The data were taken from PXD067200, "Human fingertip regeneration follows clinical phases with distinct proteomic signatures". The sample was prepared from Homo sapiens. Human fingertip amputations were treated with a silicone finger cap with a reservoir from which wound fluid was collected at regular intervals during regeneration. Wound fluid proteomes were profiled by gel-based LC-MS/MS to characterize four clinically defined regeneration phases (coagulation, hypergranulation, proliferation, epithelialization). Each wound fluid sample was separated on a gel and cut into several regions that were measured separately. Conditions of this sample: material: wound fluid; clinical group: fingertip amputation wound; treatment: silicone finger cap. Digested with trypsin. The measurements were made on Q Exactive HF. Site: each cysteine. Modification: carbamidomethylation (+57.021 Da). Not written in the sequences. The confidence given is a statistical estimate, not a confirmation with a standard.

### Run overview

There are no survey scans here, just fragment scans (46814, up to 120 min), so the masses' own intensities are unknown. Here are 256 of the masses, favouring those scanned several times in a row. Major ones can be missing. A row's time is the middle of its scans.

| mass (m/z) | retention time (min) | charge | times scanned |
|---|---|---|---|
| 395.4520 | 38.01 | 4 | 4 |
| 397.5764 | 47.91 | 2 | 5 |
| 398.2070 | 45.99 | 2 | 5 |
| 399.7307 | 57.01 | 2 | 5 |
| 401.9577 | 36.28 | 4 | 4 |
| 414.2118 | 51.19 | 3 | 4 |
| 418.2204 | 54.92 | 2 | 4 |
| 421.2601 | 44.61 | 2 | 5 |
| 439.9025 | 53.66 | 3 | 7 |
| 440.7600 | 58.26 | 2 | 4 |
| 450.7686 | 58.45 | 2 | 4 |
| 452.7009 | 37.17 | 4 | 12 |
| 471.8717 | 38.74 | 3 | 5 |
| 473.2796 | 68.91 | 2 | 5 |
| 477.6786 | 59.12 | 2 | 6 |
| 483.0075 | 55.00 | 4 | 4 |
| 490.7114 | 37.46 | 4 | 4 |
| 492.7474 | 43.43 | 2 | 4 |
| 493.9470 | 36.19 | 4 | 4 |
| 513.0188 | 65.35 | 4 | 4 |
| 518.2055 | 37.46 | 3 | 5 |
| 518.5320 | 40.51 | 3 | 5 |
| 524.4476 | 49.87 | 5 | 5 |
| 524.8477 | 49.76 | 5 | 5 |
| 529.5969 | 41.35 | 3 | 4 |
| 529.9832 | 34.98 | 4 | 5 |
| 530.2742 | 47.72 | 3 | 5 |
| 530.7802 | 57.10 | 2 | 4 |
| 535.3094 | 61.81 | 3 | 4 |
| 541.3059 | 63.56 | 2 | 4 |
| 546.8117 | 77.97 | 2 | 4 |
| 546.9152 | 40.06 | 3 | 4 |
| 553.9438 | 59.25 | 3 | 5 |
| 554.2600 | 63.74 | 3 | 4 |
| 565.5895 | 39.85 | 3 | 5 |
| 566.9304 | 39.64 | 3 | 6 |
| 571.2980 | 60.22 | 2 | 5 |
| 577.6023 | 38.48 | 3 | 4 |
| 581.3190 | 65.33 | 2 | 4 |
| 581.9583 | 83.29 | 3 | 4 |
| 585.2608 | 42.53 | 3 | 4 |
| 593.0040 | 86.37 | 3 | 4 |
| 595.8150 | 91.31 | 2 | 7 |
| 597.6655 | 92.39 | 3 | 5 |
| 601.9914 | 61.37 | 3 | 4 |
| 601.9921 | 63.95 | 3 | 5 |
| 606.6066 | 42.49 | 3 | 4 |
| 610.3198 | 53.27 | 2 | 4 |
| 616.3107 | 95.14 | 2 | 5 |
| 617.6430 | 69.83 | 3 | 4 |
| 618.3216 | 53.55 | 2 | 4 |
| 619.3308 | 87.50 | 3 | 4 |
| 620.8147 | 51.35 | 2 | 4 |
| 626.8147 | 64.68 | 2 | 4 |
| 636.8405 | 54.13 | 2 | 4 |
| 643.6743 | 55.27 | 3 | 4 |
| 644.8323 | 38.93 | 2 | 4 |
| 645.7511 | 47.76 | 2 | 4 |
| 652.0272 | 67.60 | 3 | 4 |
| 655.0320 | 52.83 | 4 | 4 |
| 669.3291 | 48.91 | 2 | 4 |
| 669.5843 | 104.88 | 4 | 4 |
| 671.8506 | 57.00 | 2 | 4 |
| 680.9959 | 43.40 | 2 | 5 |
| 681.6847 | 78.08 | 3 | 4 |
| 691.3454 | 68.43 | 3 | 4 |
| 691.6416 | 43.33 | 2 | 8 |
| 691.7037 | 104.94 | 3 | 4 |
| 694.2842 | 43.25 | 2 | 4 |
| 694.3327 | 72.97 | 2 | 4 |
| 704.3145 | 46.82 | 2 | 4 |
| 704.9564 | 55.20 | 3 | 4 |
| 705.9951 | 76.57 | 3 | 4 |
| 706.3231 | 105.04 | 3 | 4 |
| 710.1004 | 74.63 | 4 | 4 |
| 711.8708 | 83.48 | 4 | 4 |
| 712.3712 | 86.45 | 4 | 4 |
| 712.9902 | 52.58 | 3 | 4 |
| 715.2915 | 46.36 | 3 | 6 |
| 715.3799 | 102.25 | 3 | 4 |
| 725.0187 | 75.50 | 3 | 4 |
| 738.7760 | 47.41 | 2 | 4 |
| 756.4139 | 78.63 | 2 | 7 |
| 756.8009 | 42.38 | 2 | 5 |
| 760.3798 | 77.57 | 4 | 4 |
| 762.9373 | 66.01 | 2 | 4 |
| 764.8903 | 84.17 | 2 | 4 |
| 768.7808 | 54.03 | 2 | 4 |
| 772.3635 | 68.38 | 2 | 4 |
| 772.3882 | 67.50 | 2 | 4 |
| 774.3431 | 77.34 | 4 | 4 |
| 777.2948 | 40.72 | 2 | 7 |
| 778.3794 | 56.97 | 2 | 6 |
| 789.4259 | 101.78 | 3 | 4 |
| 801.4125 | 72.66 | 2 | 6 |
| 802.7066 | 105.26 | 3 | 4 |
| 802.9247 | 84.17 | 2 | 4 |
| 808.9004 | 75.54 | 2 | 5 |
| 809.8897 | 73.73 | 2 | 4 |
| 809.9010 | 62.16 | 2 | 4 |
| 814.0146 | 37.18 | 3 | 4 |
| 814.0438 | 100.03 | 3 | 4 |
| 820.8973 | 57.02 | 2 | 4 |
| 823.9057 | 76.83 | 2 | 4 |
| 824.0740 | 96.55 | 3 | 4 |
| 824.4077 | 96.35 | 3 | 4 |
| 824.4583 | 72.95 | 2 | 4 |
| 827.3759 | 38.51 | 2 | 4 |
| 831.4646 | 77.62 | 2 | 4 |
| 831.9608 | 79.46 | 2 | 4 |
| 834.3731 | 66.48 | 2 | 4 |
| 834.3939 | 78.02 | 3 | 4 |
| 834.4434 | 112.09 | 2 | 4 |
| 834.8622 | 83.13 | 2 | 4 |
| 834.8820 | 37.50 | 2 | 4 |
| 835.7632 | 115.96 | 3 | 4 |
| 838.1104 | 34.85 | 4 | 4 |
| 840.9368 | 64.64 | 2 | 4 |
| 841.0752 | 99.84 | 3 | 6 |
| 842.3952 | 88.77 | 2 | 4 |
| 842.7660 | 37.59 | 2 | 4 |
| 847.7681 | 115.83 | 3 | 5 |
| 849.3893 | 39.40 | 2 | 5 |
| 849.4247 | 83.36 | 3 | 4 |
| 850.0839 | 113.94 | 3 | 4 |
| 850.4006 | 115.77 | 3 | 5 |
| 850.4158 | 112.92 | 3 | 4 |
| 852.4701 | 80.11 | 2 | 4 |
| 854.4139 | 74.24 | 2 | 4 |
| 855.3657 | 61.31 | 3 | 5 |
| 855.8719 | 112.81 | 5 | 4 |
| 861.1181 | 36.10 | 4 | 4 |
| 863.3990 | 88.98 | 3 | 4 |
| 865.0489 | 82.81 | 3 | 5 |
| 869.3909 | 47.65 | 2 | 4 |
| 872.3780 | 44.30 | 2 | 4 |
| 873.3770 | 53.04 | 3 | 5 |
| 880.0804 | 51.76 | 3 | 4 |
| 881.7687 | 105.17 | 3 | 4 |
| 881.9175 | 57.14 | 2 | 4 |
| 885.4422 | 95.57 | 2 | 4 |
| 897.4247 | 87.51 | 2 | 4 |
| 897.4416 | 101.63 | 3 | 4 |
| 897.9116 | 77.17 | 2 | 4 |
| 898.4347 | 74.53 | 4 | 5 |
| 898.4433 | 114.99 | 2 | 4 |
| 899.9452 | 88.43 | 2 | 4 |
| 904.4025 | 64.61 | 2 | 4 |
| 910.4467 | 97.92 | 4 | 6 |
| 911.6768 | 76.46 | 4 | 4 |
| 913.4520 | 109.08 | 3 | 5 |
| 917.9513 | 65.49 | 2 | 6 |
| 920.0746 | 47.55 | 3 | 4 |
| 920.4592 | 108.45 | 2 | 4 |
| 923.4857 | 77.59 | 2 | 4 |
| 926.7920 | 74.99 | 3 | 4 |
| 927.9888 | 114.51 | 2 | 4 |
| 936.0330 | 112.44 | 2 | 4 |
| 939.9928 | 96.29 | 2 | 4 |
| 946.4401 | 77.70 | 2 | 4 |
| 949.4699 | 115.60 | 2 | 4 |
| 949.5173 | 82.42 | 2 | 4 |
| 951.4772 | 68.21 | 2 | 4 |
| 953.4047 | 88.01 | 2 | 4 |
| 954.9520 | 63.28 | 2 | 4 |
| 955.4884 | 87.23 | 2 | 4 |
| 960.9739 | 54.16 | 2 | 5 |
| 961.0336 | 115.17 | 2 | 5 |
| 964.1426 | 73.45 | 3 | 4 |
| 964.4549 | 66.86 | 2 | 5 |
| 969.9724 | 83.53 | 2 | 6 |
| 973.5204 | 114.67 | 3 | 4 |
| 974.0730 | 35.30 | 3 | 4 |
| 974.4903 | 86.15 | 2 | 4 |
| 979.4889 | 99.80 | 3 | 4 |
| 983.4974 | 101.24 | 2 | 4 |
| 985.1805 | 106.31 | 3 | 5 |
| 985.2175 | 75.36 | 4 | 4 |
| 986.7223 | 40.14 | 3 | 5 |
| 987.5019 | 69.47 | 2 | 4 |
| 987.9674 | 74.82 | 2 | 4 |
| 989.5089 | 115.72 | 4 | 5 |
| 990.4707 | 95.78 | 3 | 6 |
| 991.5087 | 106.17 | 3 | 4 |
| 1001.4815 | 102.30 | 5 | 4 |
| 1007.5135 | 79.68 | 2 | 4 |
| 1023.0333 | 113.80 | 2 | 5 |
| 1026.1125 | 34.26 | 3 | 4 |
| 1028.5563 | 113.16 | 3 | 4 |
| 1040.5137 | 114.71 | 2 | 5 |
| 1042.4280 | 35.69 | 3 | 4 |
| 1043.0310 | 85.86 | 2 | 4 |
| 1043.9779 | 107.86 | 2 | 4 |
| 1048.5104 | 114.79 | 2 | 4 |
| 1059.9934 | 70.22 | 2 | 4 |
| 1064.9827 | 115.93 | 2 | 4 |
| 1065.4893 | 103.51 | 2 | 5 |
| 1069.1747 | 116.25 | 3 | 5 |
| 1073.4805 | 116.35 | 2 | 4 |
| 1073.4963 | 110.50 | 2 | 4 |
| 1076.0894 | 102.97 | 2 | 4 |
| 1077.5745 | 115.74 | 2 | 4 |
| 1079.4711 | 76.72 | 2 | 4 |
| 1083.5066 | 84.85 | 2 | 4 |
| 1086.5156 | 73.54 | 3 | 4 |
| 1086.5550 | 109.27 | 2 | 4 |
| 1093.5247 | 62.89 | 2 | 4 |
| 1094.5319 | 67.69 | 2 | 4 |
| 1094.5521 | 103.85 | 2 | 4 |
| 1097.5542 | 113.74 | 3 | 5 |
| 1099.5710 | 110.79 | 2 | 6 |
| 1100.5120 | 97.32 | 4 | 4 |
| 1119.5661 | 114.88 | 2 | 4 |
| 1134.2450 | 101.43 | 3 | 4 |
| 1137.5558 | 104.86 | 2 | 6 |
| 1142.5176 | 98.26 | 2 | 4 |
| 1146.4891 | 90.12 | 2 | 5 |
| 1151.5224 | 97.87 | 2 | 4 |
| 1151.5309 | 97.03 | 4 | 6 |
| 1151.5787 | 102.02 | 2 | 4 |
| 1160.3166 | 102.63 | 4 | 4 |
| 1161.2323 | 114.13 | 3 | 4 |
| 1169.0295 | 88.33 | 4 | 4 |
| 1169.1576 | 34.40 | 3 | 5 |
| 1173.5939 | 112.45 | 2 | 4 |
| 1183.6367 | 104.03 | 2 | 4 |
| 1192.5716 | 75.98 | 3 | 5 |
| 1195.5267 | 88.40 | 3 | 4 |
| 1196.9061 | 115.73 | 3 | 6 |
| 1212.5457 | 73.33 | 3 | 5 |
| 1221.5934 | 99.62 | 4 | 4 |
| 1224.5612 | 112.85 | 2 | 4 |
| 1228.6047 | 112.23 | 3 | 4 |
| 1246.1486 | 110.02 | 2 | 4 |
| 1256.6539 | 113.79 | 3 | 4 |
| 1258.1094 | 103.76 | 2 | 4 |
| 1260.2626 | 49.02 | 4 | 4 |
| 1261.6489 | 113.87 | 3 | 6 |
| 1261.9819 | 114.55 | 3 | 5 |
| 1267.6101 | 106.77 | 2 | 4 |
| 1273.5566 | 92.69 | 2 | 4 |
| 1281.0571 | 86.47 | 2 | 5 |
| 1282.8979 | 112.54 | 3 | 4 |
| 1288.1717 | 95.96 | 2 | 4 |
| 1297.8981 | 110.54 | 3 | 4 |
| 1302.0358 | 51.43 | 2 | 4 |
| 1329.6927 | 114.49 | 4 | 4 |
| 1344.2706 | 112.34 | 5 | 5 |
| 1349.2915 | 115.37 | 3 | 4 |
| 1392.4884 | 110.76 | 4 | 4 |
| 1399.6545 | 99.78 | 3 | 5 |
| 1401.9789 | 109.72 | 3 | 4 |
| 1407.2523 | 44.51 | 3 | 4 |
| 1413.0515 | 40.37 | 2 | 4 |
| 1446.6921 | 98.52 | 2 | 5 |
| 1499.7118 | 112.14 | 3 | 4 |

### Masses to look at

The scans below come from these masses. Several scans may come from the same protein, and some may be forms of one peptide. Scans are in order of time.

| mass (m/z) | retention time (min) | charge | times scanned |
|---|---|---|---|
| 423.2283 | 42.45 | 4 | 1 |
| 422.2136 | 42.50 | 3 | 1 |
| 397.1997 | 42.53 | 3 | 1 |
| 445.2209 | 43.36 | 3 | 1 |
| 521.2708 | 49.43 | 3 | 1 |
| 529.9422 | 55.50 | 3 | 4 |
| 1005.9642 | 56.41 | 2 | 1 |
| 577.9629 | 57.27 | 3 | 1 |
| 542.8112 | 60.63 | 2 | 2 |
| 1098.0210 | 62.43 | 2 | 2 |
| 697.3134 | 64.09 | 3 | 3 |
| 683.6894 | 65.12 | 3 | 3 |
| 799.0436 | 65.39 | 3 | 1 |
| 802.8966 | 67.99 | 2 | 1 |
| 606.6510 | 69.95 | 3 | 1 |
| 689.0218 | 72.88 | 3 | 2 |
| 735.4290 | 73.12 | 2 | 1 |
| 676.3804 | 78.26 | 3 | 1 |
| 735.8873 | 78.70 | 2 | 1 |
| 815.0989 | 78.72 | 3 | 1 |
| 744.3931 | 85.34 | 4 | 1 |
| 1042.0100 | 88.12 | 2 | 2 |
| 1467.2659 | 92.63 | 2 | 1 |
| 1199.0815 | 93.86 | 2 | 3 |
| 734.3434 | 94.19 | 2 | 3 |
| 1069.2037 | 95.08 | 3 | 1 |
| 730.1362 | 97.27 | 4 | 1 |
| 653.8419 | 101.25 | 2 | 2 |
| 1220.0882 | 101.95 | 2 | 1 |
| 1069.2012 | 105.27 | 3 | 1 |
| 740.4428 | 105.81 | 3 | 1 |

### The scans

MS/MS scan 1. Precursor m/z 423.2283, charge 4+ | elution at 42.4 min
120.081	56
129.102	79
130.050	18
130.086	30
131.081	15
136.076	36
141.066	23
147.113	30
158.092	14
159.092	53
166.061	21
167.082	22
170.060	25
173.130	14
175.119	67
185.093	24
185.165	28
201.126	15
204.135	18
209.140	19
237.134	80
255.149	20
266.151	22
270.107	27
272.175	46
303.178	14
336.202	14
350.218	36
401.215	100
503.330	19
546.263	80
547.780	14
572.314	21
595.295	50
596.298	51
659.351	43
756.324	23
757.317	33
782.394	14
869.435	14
Top hit: LVHVEEPH[+15.9949]TETVRK
Certainty: outside chance
Not ruled out: LVHVEEP[+15.9949]HTETVRK [outside chance]
From: Alpha-2-macroglobulin (A2M, P01023), if the peptide is right
Matched peaks under the best match: 129.102 -> y1-H2O, 350.218 -> b3, 147.113 -> y1, 130.086 -> y1-NH3, 185.165 -> a2, 503.330 -> y4, 869.435 -> y7-NH3, 547.780 -> y9-H2O^2

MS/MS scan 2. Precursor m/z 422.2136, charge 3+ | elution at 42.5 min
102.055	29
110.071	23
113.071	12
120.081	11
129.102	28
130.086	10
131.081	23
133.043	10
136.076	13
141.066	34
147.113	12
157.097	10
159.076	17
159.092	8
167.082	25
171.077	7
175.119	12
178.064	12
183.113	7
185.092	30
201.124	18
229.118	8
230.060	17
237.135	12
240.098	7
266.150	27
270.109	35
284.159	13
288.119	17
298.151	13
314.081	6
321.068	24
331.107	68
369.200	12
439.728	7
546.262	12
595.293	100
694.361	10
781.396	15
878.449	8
Top hit: GTEVPSVPEHGR
Certainty: secure
From: Alpha-2-macroglobulin (A2M, P01023)
Matched peaks: 595.293 -> y5, 270.109 -> b3-H2O, 141.066 -> b2-H2O, 185.092 -> int(PS), 102.055 -> imm. E, 266.150 -> int(VPS-H2O), 167.082 -> int(PS-H2O), 131.081 -> a2, 110.071 -> imm. H, 201.124 -> int(EV-CO), 288.119 -> b3, 159.076 -> b2, 781.396 -> y7, 298.151 -> y5^2, 284.159 -> int(VPS), 175.119 -> y1, 369.200 -> y3, 694.361 -> y6, 157.097 -> int(PS-CO), 878.449 -> y8, 229.118 -> int(EV), 439.728 -> y8^2

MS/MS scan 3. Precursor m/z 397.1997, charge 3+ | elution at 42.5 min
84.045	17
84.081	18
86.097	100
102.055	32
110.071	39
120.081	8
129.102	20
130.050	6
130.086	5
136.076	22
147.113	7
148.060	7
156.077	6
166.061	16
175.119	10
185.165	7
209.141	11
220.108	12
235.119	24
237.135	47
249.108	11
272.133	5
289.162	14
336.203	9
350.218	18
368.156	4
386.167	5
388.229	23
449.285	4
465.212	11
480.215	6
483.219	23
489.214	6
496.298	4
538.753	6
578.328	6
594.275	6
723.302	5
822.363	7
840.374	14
Top hit: LVHVEEPHTE
Certainty: secure
From: Alpha-2-macroglobulin (A2M, P01023)
Matched peaks: 86.097 -> imm. L/I, 237.135 -> int(VH), 110.071 -> imm. H, 102.055 -> imm. E, 235.119 -> int(PH), 483.219 -> y4, 350.218 -> b3, 84.045 -> imm. E-H2O, 840.374 -> y7, 209.141 -> int(VH-CO), 249.108 -> y2, 465.212 -> y4-H2O, 336.203 -> int(VHV), 822.363 -> y7-H2O, 148.060 -> y1, 185.165 -> a2, 578.328 -> b5, 480.215 -> y8-H2O^2, 538.753 -> y9^2, 489.214 -> y8^2, 130.050 -> y1-H2O, 386.167 -> y3, 368.156 -> y3-H2O, 449.285 -> b4

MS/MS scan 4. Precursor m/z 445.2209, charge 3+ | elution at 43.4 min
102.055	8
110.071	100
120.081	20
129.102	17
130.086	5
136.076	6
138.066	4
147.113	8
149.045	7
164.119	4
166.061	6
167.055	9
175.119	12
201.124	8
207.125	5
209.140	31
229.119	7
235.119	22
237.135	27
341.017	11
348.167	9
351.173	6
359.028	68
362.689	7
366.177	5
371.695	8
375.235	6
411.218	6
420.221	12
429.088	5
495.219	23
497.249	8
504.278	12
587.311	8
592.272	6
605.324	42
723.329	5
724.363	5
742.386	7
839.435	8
Top hit: HVEEPHTETVR
Certainty: secure
From: Alpha-2-macroglobulin (A2M, P01023)
Matched peaks: 110.071 -> imm. H, 605.324 -> y5, 209.140 -> a2, 237.135 -> b2, 495.219 -> b4, 235.119 -> int(PH), 504.278 -> y4, 175.119 -> y1, 420.221 -> y7^2, 348.167 -> b3-H2O, 839.435 -> y7, 102.055 -> imm. E, 371.695 -> y6^2, 587.311 -> y5-H2O, 201.124 -> int(TV), 742.386 -> y6, 362.689 -> y6-H2O^2, 229.119 -> int(VE), 411.218 -> y7-H2O^2, 375.235 -> y3, 592.272 -> b5, 207.125 -> int(PH-CO), 366.177 -> b3

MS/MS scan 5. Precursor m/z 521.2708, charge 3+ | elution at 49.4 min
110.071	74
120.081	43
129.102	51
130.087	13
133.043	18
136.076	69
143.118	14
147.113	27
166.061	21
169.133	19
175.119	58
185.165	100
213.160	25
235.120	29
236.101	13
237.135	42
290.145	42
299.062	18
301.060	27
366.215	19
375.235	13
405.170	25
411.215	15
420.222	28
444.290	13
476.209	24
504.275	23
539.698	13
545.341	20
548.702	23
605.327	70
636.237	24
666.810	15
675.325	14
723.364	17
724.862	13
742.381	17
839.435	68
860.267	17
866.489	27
Relative to scan 4, the neutral mass is about 228.15 Da heavier. The peaks in common include that scan's y1, y3, y4, y5, y6, y7 and y7^2. Shifted by that mass: scan 4's b4 to 723.364 (b6 here).
Top hit: LVH[+15.9949]VEEPHTETVR
Certainty: probable
From: Alpha-2-macroglobulin (A2M, P01023)
Matched peaks: 185.165 -> a2, 110.071 -> imm. H, 605.327 -> y5, 839.435 -> y7, 175.119 -> y1, 235.120 -> int(PH), 420.222 -> y7^2, 213.160 -> b2, 504.275 -> y4, 366.215 -> b3, 742.381 -> y6, 723.364 -> b6, 666.810 -> y11-NH3^2, 411.215 -> y7-H2O^2, 675.325 -> y11^2, 375.235 -> y3, 724.862 -> y12^2

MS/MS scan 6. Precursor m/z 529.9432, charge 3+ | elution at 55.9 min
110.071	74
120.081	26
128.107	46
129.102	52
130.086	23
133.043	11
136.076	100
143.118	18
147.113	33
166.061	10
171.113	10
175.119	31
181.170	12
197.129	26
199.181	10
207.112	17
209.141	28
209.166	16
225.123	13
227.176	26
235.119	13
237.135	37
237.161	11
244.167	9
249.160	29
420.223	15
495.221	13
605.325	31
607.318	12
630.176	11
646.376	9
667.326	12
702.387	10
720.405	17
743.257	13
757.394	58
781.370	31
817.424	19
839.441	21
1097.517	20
Top hit: no peptide assigned

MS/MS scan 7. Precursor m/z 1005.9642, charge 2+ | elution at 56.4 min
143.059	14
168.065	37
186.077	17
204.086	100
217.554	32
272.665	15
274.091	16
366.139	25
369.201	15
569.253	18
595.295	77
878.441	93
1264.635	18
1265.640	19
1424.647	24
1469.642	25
Relative to scan 2, the neutral mass is about 746.29 Da heavier. The peaks in common include that scan's y3, y5 and y8.
Top hit: ESQELCGTEVPSVPEHGR
Certainty: probable
From: Alpha-2-macroglobulin (A2M, P01023)
Matched peaks: 878.441 -> y8, 595.295 -> y5, 1424.647 -> y13, 1265.640 -> y12 iso1, 569.253 -> b5-H2O, 1264.635 -> y12, 369.201 -> y3

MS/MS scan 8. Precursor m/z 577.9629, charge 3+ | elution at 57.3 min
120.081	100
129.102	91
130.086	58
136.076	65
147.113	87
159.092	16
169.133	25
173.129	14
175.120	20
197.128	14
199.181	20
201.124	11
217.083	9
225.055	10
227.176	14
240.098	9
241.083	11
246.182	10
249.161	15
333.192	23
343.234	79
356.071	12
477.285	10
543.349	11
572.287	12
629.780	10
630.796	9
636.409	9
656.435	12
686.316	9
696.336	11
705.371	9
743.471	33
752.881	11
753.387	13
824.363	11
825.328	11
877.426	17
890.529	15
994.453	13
Top hit: QEDM[+15.9949]KGHFSISIPVK
Certainty: secure
From: Alpha-2-macroglobulin (A2M, P01023)
Matched peaks: 120.081 -> imm. F, 129.102 -> y1-H2O, 147.113 -> y1, 343.234 -> y3, 130.086 -> y1-NH3, 743.471 -> y7, 169.133 -> int(PV-CO), 890.529 -> y8, 197.128 -> int(PV), 173.129 -> int(SI-CO), 572.287 -> precursor-NH3^3, 656.435 -> y6, 241.083 -> b2-NH3, 201.124 -> int(SI), 825.328 -> b7-NH3, 543.349 -> y5, 629.780 -> b11-H2O^2, 246.182 -> y2, 686.316 -> b12-H2O^2, 240.098 -> b2-H2O

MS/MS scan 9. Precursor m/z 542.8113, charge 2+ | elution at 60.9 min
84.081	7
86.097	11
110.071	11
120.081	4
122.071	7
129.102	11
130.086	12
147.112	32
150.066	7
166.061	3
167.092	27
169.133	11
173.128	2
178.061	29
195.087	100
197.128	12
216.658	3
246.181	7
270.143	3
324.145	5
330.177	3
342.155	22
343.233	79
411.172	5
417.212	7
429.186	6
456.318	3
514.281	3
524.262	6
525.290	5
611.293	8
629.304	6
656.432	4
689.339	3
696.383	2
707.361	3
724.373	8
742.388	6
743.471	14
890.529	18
Compared with scan 8, this peptide measures about 647.26 Da lighter. The peaks in common include that scan's y1, y2, y3, y6, y7 and y8.
Top hit: GHFSISIPVK
Certainty: secure
From: Alpha-2-macroglobulin (A2M, P01023)
Matched peaks: 195.087 -> b2, 343.233 -> y3, 147.112 -> y1, 167.092 -> a2, 342.155 -> b3, 890.529 -> y8, 743.471 -> y7, 130.086 -> y1-NH3, 197.128 -> int(PV), 129.102 -> y1-H2O, 169.133 -> int(PV-CO), 86.097 -> imm. L/I, 110.071 -> imm. H, 611.293 -> b6-H2O, 724.373 -> b7-H2O, 84.081 -> imm. K-NH3, 246.181 -> y2, 429.186 -> b4, 742.388 -> b7, 629.304 -> b6, 524.262 -> b5-H2O, 411.172 -> b4-H2O, 324.145 -> b3-H2O, 120.081 -> imm. F, 656.432 -> y6, 456.318 -> y4

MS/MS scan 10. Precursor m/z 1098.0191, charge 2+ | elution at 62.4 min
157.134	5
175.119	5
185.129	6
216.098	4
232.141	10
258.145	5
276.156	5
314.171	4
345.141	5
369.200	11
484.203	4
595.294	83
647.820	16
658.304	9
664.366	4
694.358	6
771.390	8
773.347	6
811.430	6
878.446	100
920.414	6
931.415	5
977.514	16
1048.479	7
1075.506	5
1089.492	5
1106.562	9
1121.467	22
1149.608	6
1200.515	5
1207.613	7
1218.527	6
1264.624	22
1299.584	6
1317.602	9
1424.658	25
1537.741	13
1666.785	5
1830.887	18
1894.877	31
Against scan 7, this peptide measures about 184.11 Da heavier. Shared peaks include scan 7's y3, y5, y8, y12 and y13.
Top hit: ALESQELCGTEVPSVPEHGR
Certainty: secure
From: Alpha-2-macroglobulin (A2M, P01023)
Matched peaks: 878.446 -> y8, 595.294 -> y5, 1424.658 -> y13, 1264.624 -> y12, 977.514 -> y9, 1537.741 -> y14, 369.200 -> y3, 232.141 -> y2, 658.304 -> b6, 1106.562 -> y10, 1317.602 -> b12, 771.390 -> b7, 1207.613 -> y11, 1299.584 -> b12-H2O, 694.358 -> y6, 1218.527 -> b11, 185.129 -> b2, 931.415 -> b8, 1089.492 -> b10, 175.119 -> y1, 1200.515 -> b11-H2O, 1666.785 -> y15, 345.141 -> int(ESQ), 157.134 -> a2, 314.171 -> b3, 216.098 -> int(SQ)

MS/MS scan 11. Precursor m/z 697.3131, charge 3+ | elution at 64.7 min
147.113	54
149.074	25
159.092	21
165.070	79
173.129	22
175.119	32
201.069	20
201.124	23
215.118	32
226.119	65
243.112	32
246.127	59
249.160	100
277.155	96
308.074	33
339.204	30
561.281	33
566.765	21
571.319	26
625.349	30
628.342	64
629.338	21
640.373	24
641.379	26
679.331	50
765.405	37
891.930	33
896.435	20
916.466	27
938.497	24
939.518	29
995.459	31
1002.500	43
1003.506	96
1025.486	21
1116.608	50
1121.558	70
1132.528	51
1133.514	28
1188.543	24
Top hit: M[+15.9949]CPQLQQYEMHGPEGLR
Certainty: secure
From: Alpha-2-macroglobulin (A2M, P01023)
Matched peaks: 277.155 -> y5-H2O^2, 628.342 -> y6, 765.405 -> y7, 891.930 -> y15^2, 308.074 -> b2, 175.119 -> y1, 339.204 -> int(PQL), 571.319 -> y5, 1188.543 -> y10, 1025.486 -> y9, 896.435 -> y8

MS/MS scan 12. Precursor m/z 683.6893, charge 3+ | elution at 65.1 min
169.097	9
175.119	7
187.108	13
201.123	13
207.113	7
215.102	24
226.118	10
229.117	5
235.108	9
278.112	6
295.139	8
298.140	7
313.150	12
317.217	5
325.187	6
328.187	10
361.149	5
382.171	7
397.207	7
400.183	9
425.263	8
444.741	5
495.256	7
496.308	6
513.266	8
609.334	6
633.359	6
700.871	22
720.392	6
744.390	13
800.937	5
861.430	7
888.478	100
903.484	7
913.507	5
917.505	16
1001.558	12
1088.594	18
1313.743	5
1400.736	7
Top hit: VDLSFSPSQSLPASHAHLR
Certainty: secure
From: Alpha-2-macroglobulin (A2M, P01023)
Matched peaks: 888.478 -> y8, 215.102 -> b2, 700.871 -> y13^2, 1088.594 -> y10, 187.108 -> a2, 201.123 -> int(LS), 744.390 -> y14^2, 313.150 -> int(PSQ), 1001.558 -> y9, 328.187 -> b3, 169.097 -> int(PA), 235.108 -> int(SF), 400.183 -> int(SPSQ), 513.266 -> int(PSQSL), 295.139 -> int(PSQ-H2O), 425.263 -> y3, 175.119 -> y1, 397.207 -> b4-H2O, 207.113 -> int(SF-CO), 861.430 -> y16^2, 1400.736 -> y13, 720.392 -> y6, 633.359 -> y5, 444.741 -> y8^2, 229.117 -> int(DL)

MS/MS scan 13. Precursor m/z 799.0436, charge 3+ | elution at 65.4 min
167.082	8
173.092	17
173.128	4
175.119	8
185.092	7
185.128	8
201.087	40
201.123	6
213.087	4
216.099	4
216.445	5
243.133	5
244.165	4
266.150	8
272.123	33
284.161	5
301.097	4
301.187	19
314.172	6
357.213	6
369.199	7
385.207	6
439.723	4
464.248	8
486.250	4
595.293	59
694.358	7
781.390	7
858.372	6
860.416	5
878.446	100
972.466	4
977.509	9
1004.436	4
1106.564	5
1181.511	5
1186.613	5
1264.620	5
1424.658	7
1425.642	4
Relative to scan 10, this peptide measures about 200.09 Da heavier. Recurring here: that scan's y3, y5, y6, y8, y9, y10, y12 and y13. Moved by the same mass: scan 10's b2 to 385.207 (b4 here), b6 to 858.372 (b8 here).
Top hit: AEALESQELCGTEVPSVPEHGR
Certainty: secure
From: Alpha-2-macroglobulin (A2M, P01023)
Matched peaks: 878.446 -> y8, 595.293 -> y5, 201.087 -> b2, 272.123 -> b3, 173.092 -> a2, 977.509 -> y9, 266.150 -> int(VPS-H2O), 175.119 -> y1, 167.082 -> int(PS-H2O), 185.128 -> int(AL), 694.358 -> y6, 369.199 -> y3, 185.092 -> int(PS), 1424.658 -> y13, 781.390 -> y7, 858.372 -> b8, 385.207 -> b4, 357.213 -> a4, 314.172 -> int(EAL), 1264.620 -> y12, 1106.564 -> y10, 243.133 -> int(LE), 284.161 -> int(VPS), 216.099 -> int(SQ), 439.723 -> y8^2

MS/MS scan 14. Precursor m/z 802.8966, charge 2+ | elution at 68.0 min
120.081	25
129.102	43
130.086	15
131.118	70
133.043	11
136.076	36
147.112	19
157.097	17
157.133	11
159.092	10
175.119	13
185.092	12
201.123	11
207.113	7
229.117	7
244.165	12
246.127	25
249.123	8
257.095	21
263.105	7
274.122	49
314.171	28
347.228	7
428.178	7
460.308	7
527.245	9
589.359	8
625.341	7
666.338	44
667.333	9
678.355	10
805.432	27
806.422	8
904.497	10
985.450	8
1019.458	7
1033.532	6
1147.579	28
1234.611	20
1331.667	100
Top hit: LCPSGGEVSEELSLK
Certainty: secure
From: Alpha-2-macroglobulin (A2M, P01023)
Matched peaks: 1331.667 -> y13, 274.122 -> b2, 666.338 -> y13^2, 129.102 -> y1-H2O, 1147.579 -> y11, 805.432 -> y7, 246.127 -> a2, 1234.611 -> y12, 147.112 -> y1, 157.097 -> int(PS-CO), 130.086 -> y1-NH3, 185.092 -> int(PS), 201.123 -> int(LS), 133.043 -> imm. C(cam), 904.497 -> y8, 527.245 -> int(PSGGEV), 589.359 -> y5, 347.228 -> y3, 460.308 -> y4, 428.178 -> int(PSGGE), 229.117 -> int(EV), 1033.532 -> y9

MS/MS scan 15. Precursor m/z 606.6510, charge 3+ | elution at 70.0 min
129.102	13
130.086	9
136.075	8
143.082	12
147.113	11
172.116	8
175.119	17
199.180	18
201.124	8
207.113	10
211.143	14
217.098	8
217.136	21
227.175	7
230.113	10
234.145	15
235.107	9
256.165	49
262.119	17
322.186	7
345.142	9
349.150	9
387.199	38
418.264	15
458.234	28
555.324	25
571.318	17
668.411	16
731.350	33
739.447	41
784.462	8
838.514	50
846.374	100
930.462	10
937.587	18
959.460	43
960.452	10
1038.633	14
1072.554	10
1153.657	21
Top hit: GGFSSTQDTVVALHALSK
Certainty: secure
From: Alpha-2-macroglobulin (A2M, P01023)
Matched peaks: 838.514 -> y8, 739.447 -> y7, 555.324 -> y5, 1153.657 -> y11, 937.587 -> y9, 262.119 -> b3, 668.411 -> y6, 234.145 -> y2, 418.264 -> y4, 1038.633 -> y10, 129.102 -> y1-H2O, 147.113 -> y1, 130.086 -> y1-NH3, 345.142 -> int(TQD), 349.150 -> b4, 201.124 -> y4-NH3^2, 322.186 -> int(ALH)

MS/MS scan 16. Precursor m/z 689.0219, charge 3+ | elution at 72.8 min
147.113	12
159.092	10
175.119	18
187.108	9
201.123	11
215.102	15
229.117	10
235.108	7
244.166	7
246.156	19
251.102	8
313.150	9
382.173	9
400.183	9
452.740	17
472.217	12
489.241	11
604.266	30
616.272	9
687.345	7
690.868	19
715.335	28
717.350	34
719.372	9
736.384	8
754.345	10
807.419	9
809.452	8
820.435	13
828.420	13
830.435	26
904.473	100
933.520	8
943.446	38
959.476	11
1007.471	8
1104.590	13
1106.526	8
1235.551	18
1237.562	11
Top hit: VDLSFSPSQSLPASH[+15.9949]AHLR
Certainty: outside chance
Not ruled out: VDLSFSPSQSLPASHAH[+15.9949]LR [outside chance]
From: Alpha-2-macroglobulin (A2M, P01023), if the peptide is right
Matched peaks under the best match: 904.473 -> y8, 943.446 -> b9-H2O, 175.119 -> y1, 452.740 -> y8^2, 215.102 -> b2, 1104.590 -> y10, 400.183 -> int(SPSQ), 187.108 -> a2, 313.150 -> int(PSQ), 807.419 -> y7, 736.384 -> y6

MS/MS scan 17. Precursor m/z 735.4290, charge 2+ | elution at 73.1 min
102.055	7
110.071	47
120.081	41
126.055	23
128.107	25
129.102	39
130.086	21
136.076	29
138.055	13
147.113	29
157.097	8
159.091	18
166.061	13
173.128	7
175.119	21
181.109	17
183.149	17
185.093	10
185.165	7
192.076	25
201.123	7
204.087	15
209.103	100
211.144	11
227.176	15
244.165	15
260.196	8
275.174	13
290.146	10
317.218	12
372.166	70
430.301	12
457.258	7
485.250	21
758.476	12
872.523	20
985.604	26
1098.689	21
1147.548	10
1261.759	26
Top hit: AHYILNGGTLLGLK
Certainty: secure
From: Alpha-2-macroglobulin (A2M, P01023)
Matched peaks: 209.103 -> b2, 372.166 -> b3, 110.071 -> imm. H, 129.102 -> y1-H2O, 147.113 -> y1, 136.076 -> imm. Y, 985.604 -> y10, 1261.759 -> y12, 130.086 -> y1-NH3, 485.250 -> b4, 1098.689 -> y11, 872.523 -> y9, 181.109 -> a2, 227.176 -> int(IL), 758.476 -> y8, 317.218 -> y3, 430.301 -> y4, 260.196 -> y2, 457.258 -> a4

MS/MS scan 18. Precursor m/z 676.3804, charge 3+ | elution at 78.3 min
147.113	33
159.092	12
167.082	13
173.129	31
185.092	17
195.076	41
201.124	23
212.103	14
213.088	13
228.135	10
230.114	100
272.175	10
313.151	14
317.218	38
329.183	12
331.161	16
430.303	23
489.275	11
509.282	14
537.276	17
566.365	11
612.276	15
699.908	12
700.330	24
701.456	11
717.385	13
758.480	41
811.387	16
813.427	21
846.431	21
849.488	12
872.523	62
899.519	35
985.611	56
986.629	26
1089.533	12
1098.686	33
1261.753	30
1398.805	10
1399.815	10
Compared with scan 17, this peptide measures about 557.28 Da heavier. Recurring here: scan 17's y1, y3, y4, y8, y9, y10, y11 and y12.
Top hit: TQTVQAHYILNGGTLLGLK
Certainty: secure
From: Alpha-2-macroglobulin (A2M, P01023)
Matched peaks: 230.114 -> b2, 872.523 -> y9, 985.611 -> y10, 758.480 -> y8, 317.218 -> y3, 899.519 -> y17^2, 147.113 -> y1, 1098.686 -> y11, 173.129 -> int(TV-CO), 1261.753 -> y12, 430.303 -> y4, 201.124 -> int(TV), 331.161 -> b3, 212.103 -> b2-H2O, 313.151 -> b3-H2O, 213.088 -> b2-NH3, 699.908 -> y13^2, 329.183 -> int(QTV), 701.456 -> y7, 1399.815 -> y13 iso1, 228.135 -> int(VQ), 1398.805 -> y13

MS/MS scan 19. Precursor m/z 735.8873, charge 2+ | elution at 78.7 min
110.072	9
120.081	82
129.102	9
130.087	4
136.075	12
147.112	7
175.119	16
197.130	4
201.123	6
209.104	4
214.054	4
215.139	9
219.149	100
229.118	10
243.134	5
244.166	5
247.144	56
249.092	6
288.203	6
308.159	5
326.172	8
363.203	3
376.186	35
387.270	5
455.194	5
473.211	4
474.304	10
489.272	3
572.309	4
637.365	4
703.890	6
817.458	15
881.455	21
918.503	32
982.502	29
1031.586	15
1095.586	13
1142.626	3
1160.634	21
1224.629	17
Top hit: FVELTM[+15.9949]PYSVIR
Certainty: probable
From: Alpha-2-macroglobulin (A2M, P01023) (or a close relative)
Matched peaks: 219.149 -> a2, 120.081 -> imm. F, 247.144 -> b2, 376.186 -> b3, 918.503 -> y8-CH4SO, 982.502 -> y8, 1160.634 -> y10-CH4SO, 881.455 -> y7, 1224.629 -> y10, 175.119 -> y1, 1031.586 -> y9-CH4SO, 817.458 -> y7-CH4SO, 1095.586 -> y9, 136.075 -> imm. Y, 229.118 -> int(VE), 474.304 -> y4, 215.139 -> int(LT), 201.123 -> int(VE-CO), 249.092 -> int(TM[+15.9949]), 288.203 -> y2, 703.890 -> precursor-CH4SO^2, 243.134 -> int(EL), 387.270 -> y3, 572.309 -> b5-H2O, 197.130 -> int(LT-H2O), 637.365 -> y5, 489.272 -> b4

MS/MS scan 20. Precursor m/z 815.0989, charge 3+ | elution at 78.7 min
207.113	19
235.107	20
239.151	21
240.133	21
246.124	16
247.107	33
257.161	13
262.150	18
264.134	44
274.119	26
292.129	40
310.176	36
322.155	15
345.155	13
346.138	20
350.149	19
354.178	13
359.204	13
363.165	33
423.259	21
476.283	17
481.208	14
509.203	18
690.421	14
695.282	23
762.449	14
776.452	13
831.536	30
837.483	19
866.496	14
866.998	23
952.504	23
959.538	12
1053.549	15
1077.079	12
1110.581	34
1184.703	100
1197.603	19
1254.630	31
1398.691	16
Top hit: QYAYWYQQKPGQAPVLVIYK
Certainty: probable
From: Immunoglobulin lambda variable 3-25 (IGLV3-25, P01717)
Matched peaks: 1184.703 -> y11, 264.134 -> a2, 292.129 -> b2, 310.176 -> y2, 363.165 -> b3, 831.536 -> y7, 274.119 -> b2-H2O, 866.998 -> y15^2 iso1, 695.282 -> b5-NH3, 423.259 -> y3, 346.138 -> b3-NH3, 235.107 -> int(YA), 207.113 -> int(YA-CO), 350.149 -> int(YW), 509.203 -> b4-NH3, 322.155 -> int(YW-CO), 866.496 -> y15^2, 345.155 -> b3-H2O, 354.178 -> int(PGQA), 776.452 -> y14-NH3^2, 257.161 -> int(QK), 959.538 -> y16^2

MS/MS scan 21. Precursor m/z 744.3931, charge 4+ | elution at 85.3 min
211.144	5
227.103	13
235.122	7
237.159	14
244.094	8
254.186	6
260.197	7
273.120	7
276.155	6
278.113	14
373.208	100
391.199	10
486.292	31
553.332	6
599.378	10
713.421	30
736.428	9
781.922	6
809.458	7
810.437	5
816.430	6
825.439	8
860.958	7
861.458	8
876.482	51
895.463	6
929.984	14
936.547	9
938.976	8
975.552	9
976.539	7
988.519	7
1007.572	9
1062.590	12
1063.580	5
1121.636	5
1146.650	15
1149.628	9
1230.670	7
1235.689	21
Top hit: unidentified

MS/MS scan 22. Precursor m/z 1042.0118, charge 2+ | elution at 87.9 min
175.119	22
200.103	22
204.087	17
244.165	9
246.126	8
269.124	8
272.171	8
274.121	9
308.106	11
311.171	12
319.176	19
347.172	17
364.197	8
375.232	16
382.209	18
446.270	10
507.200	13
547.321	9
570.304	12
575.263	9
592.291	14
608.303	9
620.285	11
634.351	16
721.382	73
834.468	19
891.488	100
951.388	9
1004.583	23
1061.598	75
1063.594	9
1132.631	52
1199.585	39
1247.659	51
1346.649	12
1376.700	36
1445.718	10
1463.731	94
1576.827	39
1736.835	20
Top hit: AGAFCLSEDAGLGISSTASLR
Certainty: secure
From: Alpha-2-macroglobulin (A2M, P01023) (or a close relative)
Matched peaks: 891.488 -> y9, 1463.731 -> y15, 1061.598 -> y11, 721.382 -> y7, 1132.631 -> y12, 1247.659 -> y13, 1576.827 -> y16, 1376.700 -> y14, 1004.583 -> y10, 175.119 -> y1, 200.103 -> b3, 1736.835 -> y17, 834.468 -> y8, 319.176 -> a4, 347.172 -> b4, 375.232 -> y3, 634.351 -> y6, 592.291 -> a6, 507.200 -> b5, 620.285 -> b6, 308.106 -> int(FC), 446.270 -> y4, 1445.718 -> y15-H2O, 274.121 -> int(CL), 951.388 -> b9, 547.321 -> y5, 246.126 -> int(CL-CO)

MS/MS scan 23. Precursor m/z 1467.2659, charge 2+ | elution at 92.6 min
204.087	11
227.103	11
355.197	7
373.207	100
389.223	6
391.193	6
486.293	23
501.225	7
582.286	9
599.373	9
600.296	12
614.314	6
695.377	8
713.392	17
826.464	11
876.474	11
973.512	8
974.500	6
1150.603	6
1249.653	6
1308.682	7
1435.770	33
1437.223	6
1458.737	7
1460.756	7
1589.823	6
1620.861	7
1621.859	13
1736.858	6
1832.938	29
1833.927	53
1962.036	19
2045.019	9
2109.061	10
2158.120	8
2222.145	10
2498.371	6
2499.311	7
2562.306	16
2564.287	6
Top hit: AVDQSVLLM[+15.9949]KPDAELSASSVYNLLPEK
Certainty: probable
From: Alpha-2-macroglobulin (A2M, P01023)
Matched peaks: 373.207 -> y3, 1833.927 -> y17 iso1, 1832.938 -> y17, 486.293 -> y4, 713.392 -> b7, 1621.859 -> y15 iso1, 600.296 -> b6, 227.103 -> int(PE), 876.474 -> y7, 826.464 -> b8, 582.286 -> b6-H2O, 599.373 -> y5, 973.512 -> b9, 695.377 -> b7-H2O, 501.225 -> b5, 1458.737 -> precursor-NH3^2, 355.197 -> y3-H2O, 1620.861 -> y15, 389.223 -> int(LM[+15.9949]K)

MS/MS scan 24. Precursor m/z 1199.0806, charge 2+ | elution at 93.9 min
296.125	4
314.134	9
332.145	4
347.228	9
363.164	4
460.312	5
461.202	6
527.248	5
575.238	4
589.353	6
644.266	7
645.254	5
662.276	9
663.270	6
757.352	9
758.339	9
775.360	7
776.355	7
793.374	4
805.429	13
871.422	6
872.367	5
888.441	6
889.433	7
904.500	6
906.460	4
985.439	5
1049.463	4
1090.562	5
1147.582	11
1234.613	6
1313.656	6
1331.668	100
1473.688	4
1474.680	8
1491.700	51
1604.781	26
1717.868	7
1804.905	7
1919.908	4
Compared with scan 14, this peptide measures about 792.37 Da heavier. Shared peaks include scan 14's y3, y4, y5, y7, y8, y11, y12 and y13.
Top hit: ETTFNSLLCPSGGEVSEELSLK
Certainty: secure
From: Alpha-2-macroglobulin (A2M, P01023)
Matched peaks: 1331.668 -> y13, 1491.700 -> y14, 1604.781 -> y15, 805.429 -> y7, 1147.582 -> y11, 314.134 -> b3-H2O, 347.228 -> y3, 662.276 -> b6-H2O, 1474.680 -> y14-NH3, 889.433 -> b8-NH3, 1804.905 -> y17, 1717.868 -> y16, 775.360 -> b7-H2O, 1234.613 -> y12, 589.353 -> y5, 904.500 -> y8, 461.202 -> b4-H2O, 888.441 -> b8-H2O, 1313.656 -> y13-H2O, 527.248 -> int(PSGGEV), 460.312 -> y4, 1090.562 -> y10, 793.374 -> b7, 1049.463 -> b9-NH3, 1473.688 -> y14-H2O, 363.164 -> int(TFN), 906.460 -> b8, 332.145 -> b3

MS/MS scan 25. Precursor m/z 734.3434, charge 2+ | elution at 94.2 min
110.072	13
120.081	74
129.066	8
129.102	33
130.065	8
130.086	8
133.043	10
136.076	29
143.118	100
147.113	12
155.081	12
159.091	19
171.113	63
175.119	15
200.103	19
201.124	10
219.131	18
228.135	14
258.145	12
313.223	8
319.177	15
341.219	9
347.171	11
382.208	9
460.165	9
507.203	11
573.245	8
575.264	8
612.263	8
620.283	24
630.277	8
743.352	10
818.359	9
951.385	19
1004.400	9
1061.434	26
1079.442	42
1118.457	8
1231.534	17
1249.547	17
Compared with scan 22, this peptide measures about 615.34 Da lighter. Recurring here: that scan's b3, b4, b5, b6 and b9. Shifted by that mass: that scan's y8 to 219.131 (y2 here).
Top hit: AGAFCLSEDAGLGIS
Certainty: secure
From: Alpha-2-macroglobulin (A2M, P01023) (or a close relative)
Matched peaks: 143.118 -> int(GL-CO), 120.081 -> imm. F, 171.113 -> int(GL), 1079.442 -> b11, 1061.434 -> b11-H2O, 620.283 -> b6, 200.103 -> b3, 951.385 -> b9, 219.131 -> y2, 1249.547 -> b13, 1231.534 -> b13-H2O, 319.177 -> a4, 228.135 -> int(GLG), 258.145 -> y3-H2O, 507.203 -> b5, 347.171 -> b4, 201.124 -> y2-H2O, 743.352 -> y8-H2O, 133.043 -> imm. C(cam), 818.359 -> b8-H2O, 341.219 -> int(GLGI), 1004.400 -> b10-H2O, 129.066 -> b2

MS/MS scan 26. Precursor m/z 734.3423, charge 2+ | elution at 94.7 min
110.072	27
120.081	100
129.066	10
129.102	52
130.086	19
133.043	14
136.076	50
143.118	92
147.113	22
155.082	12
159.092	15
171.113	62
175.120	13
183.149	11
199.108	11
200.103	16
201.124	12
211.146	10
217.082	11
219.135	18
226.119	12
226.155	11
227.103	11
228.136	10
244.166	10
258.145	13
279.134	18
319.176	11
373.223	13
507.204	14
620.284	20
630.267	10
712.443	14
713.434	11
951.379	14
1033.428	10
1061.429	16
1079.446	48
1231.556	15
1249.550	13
The same precursor as scan 25. Shared peaks include that scan's b2, b3, b5, b6, b9, b11, b13 and y2.
Top hit: AGAFCLSEDAGLGIS
Certainty: secure
From: Alpha-2-macroglobulin (A2M, P01023) (or a close relative)
Matched peaks: 120.081 -> imm. F, 1079.446 -> b11, 620.284 -> b6, 219.135 -> y2, 1061.429 -> b11-H2O, 200.103 -> b3, 1231.556 -> b13-H2O, 951.379 -> b9, 133.043 -> imm. C(cam), 507.204 -> b5, 258.145 -> y3-H2O, 1249.550 -> b13, 201.124 -> y2-H2O, 228.136 -> int(GLG), 129.066 -> b2

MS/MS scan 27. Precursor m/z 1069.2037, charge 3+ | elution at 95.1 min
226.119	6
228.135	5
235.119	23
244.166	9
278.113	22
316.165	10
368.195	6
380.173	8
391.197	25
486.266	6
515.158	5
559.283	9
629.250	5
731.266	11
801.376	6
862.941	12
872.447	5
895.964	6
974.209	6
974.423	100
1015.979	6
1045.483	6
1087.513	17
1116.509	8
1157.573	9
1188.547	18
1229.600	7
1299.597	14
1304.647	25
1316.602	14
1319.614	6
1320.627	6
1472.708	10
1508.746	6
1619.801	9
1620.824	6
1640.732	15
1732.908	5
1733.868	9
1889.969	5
Top hit: YNILPEK[+42.0106]EEFPFALGVQTLPQTCDEPK
Certainty: outside chance
From: Alpha-2-macroglobulin (A2M, P01023), if the peptide is right
Matched peaks: 974.423 -> y8, 391.197 -> b3, 278.113 -> b2, 1188.547 -> y10, 1087.513 -> y9, 1299.597 -> y11-NH3, 1316.602 -> y11, 731.266 -> int(PQTCDE), 316.165 -> int(PFA), 1472.708 -> y13, 244.166 -> y2, 1733.868 -> b14, 1229.600 -> y21-H2O^2, 226.119 -> int(PQ), 1620.824 -> b13, 1015.979 -> y18-NH3^2, 486.266 -> b4-H2O, 895.964 -> b15^2, 1889.969 -> b16, 228.135 -> int(NI)

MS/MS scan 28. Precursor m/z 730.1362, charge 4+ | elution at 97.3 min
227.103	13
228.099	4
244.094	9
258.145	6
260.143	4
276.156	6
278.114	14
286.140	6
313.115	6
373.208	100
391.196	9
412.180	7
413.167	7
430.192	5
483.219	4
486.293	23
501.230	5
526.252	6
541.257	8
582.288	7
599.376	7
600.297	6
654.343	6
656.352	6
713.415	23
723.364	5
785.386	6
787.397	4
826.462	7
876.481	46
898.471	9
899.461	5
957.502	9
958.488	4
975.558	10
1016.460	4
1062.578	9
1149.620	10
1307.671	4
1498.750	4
Compared with scan 23, this peptide measures about 16.00 Da lighter. Shared peaks include scan 23's b5, b6, b8, y3, y4, y5 and y7. Moved by the same mass: that scan's b9 to 957.502.
Top hit: AVDQSVLLMKPDAELSASSVYNLLPEK
Certainty: secure
From: Alpha-2-macroglobulin (A2M, P01023)
Matched peaks: 373.208 -> y3, 876.481 -> y7, 713.415 -> y6, 486.293 -> y4, 278.114 -> int(YN), 227.103 -> int(PE), 975.558 -> y8, 1149.620 -> y10, 1062.578 -> y9, 957.502 -> b9, 244.094 -> int(DQ), 391.196 -> int(YNL), 413.167 -> int(PDAE), 599.376 -> y5, 826.462 -> b8, 582.288 -> b6-H2O, 654.343 -> y12^2, 276.156 -> y2, 600.297 -> b6, 526.252 -> int(PDAEL), 286.140 -> b3, 258.145 -> a3, 430.192 -> int(VDQS), 501.230 -> b5, 483.219 -> b5-H2O, 1307.671 -> y12, 260.143 -> int(MK)

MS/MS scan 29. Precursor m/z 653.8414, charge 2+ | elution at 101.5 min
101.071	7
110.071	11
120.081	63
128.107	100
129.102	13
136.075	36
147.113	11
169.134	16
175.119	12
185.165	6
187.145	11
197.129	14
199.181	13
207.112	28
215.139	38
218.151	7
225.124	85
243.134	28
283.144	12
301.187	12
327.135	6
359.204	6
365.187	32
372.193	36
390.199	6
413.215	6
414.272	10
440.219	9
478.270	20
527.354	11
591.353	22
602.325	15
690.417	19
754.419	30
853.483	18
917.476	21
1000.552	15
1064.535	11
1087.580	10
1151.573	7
Top hit: [+42.0106]-LSFYYLIM[+15.9949]AK
Certainty: probable
From: Alpha-2-macroglobulin (A2M, P01023)
Matched peaks: 128.107 -> a1, 225.124 -> b2-H2O, 120.081 -> imm. F, 215.139 -> a2, 136.075 -> imm. Y, 372.193 -> b3-H2O, 365.187 -> y3, 754.419 -> y6, 243.134 -> b2, 591.353 -> y5, 917.476 -> y7, 478.270 -> y4, 690.417 -> y6-CH4SO, 853.483 -> y7-CH4SO, 1000.552 -> y8-CH4SO, 129.102 -> y1-H2O, 301.187 -> y3-CH4SO, 147.113 -> y1, 1064.535 -> y8, 527.354 -> y5-CH4SO, 414.272 -> y4-CH4SO, 1087.580 -> y9-CH4SO, 440.219 -> int(YYL), 218.151 -> y2, 1151.573 -> y9, 327.135 -> int(YY), 390.199 -> b3

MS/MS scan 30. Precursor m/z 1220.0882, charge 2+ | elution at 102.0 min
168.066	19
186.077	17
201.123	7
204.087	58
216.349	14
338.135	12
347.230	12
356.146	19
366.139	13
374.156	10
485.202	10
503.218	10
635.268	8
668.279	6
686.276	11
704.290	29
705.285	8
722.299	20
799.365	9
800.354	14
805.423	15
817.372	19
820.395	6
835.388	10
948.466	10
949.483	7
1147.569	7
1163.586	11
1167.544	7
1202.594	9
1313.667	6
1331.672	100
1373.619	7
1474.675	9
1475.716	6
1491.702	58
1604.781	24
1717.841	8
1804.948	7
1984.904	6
Top hit: [+42.0106]-ETTFNSLLCPSGGEVSEELSLK
Certainty: uncertain
From: Alpha-2-macroglobulin (A2M, P01023), if the peptide is right
Matched peaks: 1331.672 -> y13, 1491.702 -> y14, 704.290 -> b6-H2O, 1604.781 -> y15, 722.299 -> b6, 356.146 -> b3-H2O, 817.372 -> b7-H2O, 805.423 -> y7, 347.230 -> y3, 835.388 -> b7, 503.218 -> b4-H2O, 948.466 -> b8, 374.156 -> b3, 1474.675 -> y14-NH3, 635.268 -> b5, 201.123 -> int(SL), 1313.667 -> y13-H2O

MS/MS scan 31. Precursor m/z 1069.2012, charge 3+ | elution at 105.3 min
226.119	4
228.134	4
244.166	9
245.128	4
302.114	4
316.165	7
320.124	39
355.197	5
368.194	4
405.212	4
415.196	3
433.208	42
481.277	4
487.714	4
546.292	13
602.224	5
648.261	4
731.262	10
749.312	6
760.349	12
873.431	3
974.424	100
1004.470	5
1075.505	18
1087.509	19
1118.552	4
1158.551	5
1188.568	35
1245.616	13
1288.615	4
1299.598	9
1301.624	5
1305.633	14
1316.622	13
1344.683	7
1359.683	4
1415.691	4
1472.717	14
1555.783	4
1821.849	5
Top hit: [+42.0106]-YNILPEKEEFPFALGVQTLPQTCDEPK
Certainty: probable
From: Alpha-2-macroglobulin (A2M, P01023)
Matched peaks: 974.424 -> y8, 433.208 -> b3, 320.124 -> b2, 1188.568 -> y10, 1087.509 -> y9, 1472.717 -> y13, 1305.633 -> b10, 1316.622 -> y11, 546.292 -> b4, 760.349 -> int(PEKEEF), 731.262 -> int(PQTCDE), 244.166 -> y2, 1299.598 -> y11-NH3, 316.165 -> int(PFA), 749.312 -> y6, 602.224 -> int(PQTCD), 355.197 -> y3-H2O, 1158.551 -> b9, 487.714 -> y8^2, 405.212 -> a3, 245.128 -> int(FP), 1359.683 -> b23^2, 1415.691 -> y12, 1288.615 -> b10-NH3, 302.114 -> b2-H2O, 226.119 -> int(PQ), 228.134 -> int(NI), 648.261 -> y5, 415.196 -> b3-H2O

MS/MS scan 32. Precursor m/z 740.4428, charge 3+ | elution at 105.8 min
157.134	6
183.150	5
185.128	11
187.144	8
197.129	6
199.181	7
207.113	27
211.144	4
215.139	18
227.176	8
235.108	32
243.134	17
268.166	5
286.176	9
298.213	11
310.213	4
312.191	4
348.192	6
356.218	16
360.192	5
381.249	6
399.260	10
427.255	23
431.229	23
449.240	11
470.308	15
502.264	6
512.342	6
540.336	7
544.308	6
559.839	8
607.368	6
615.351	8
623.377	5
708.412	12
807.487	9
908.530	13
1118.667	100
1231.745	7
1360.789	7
Top hit: AYITIALLEIPLTVTHPVVR
Certainty: secure
From: Alpha-2-macroglobulin (A2M, P01023)
Matched peaks: 1118.667 -> y10, 235.108 -> b2, 207.113 -> a2, 431.229 -> b4-H2O, 427.255 -> int(ALLE), 215.139 -> int(IT), 243.134 -> int(LE), 356.218 -> int(LLE), 470.308 -> y4, 908.530 -> y8, 708.412 -> y6, 449.240 -> b4, 185.128 -> int(IA), 298.213 -> int(IAL), 399.260 -> int(ITIA), 807.487 -> y7, 286.176 -> int(TIA), 227.176 -> int(LL), 559.839 -> y10^2, 187.144 -> int(IT-CO), 615.351 -> b6-H2O, 1231.745 -> y11, 1360.789 -> y12, 199.181 -> int(LL-CO), 348.192 -> b3, 197.129 -> int(PV), 607.368 -> y5, 157.134 -> int(IA-CO), 544.308 -> b5-H2O, 183.150 -> int(IP-CO), 268.166 -> int(TIA-H2O), 312.191 -> int(PLT), 211.144 -> int(IP)

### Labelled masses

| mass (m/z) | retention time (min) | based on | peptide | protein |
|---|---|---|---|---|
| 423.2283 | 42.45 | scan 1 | LVHVEEPH[+15.9949]TETVRK (only a guess) | A2M, if the peptide is right |
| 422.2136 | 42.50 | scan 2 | GTEVPSVPEHGR | A2M |
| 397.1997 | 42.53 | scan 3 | LVHVEEPHTE | A2M |
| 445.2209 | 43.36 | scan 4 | HVEEPHTETVR | A2M |
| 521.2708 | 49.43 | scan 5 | LVH[+15.9949]VEEPHTETVR | A2M |
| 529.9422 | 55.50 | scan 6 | unknown | - |
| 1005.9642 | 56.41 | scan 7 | ESQELCGTEVPSVPEHGR | A2M |
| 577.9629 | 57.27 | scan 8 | QEDM[+15.9949]KGHFSISIPVK | A2M |
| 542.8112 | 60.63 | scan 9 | GHFSISIPVK | A2M |
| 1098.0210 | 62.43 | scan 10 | ALESQELCGTEVPSVPEHGR | A2M |
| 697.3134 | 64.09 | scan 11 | M[+15.9949]CPQLQQYEMHGPEGLR | A2M |
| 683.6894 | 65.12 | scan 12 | VDLSFSPSQSLPASHAHLR | A2M |
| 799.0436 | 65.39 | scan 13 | AEALESQELCGTEVPSVPEHGR | A2M |
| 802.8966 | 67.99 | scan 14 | LCPSGGEVSEELSLK | A2M |
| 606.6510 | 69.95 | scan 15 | GGFSSTQDTVVALHALSK | A2M |
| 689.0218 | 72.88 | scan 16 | VDLSFSPSQSLPASH[+15.9949]AHLR (only a guess) | A2M, if the peptide is right |
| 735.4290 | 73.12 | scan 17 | AHYILNGGTLLGLK | A2M |
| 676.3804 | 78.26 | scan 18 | TQTVQAHYILNGGTLLGLK | A2M |
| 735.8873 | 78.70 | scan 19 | FVELTM[+15.9949]PYSVIR | A2M (or a close relative) |
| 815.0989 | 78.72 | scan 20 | QYAYWYQQKPGQAPVLVIYK | IGLV3-25 |
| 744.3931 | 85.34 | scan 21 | unknown | - |
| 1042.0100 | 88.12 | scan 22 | AGAFCLSEDAGLGISSTASLR | A2M (or a close relative) |
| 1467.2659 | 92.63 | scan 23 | AVDQSVLLM[+15.9949]KPDAELSASSVYNLLPEK | A2M |
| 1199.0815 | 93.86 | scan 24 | ETTFNSLLCPSGGEVSEELSLK | A2M |
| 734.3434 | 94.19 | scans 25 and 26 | AGAFCLSEDAGLGIS | A2M (or a close relative) |
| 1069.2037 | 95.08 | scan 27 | YNILPEK[+42.0106]EEFPFALGVQTLPQTCDEPK (only a guess) | A2M, if the peptide is right |
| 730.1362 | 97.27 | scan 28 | AVDQSVLLMKPDAELSASSVYNLLPEK | A2M |
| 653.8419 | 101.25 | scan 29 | [+42.0106]-LSFYYLIM[+15.9949]AK | A2M |
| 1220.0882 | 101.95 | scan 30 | [+42.0106]-ETTFNSLLCPSGGEVSEELSLK (only a guess) | A2M, if the peptide is right |
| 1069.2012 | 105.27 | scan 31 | [+42.0106]-YNILPEKEEFPFALGVQTLPQTCDEPK | A2M |
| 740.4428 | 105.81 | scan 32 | AYITIALLEIPLTVTHPVVR | A2M |

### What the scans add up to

- Scans 2, 3, 4, 5, 7, 8, 9, 10, 11, 12, 13, 14, 15, 17, 18, 19, 22, 23, 24, 25, 26, 28, 29, 31 and 32: 23 peptides of Alpha-2-macroglobulin (A2M, P01023). These scans cover residues 473-491, 493-502, 517-531, 568-586, 599-625, 688-704, 720-732, 767-787, 793-804, 874-895, 913-934, 1103-1122, 1246-1263 and 1330-1356 of its 1474 residues. 3 of the peptides could also come from a close relative. Scans 1, 16, 27 and 30 may belong here too.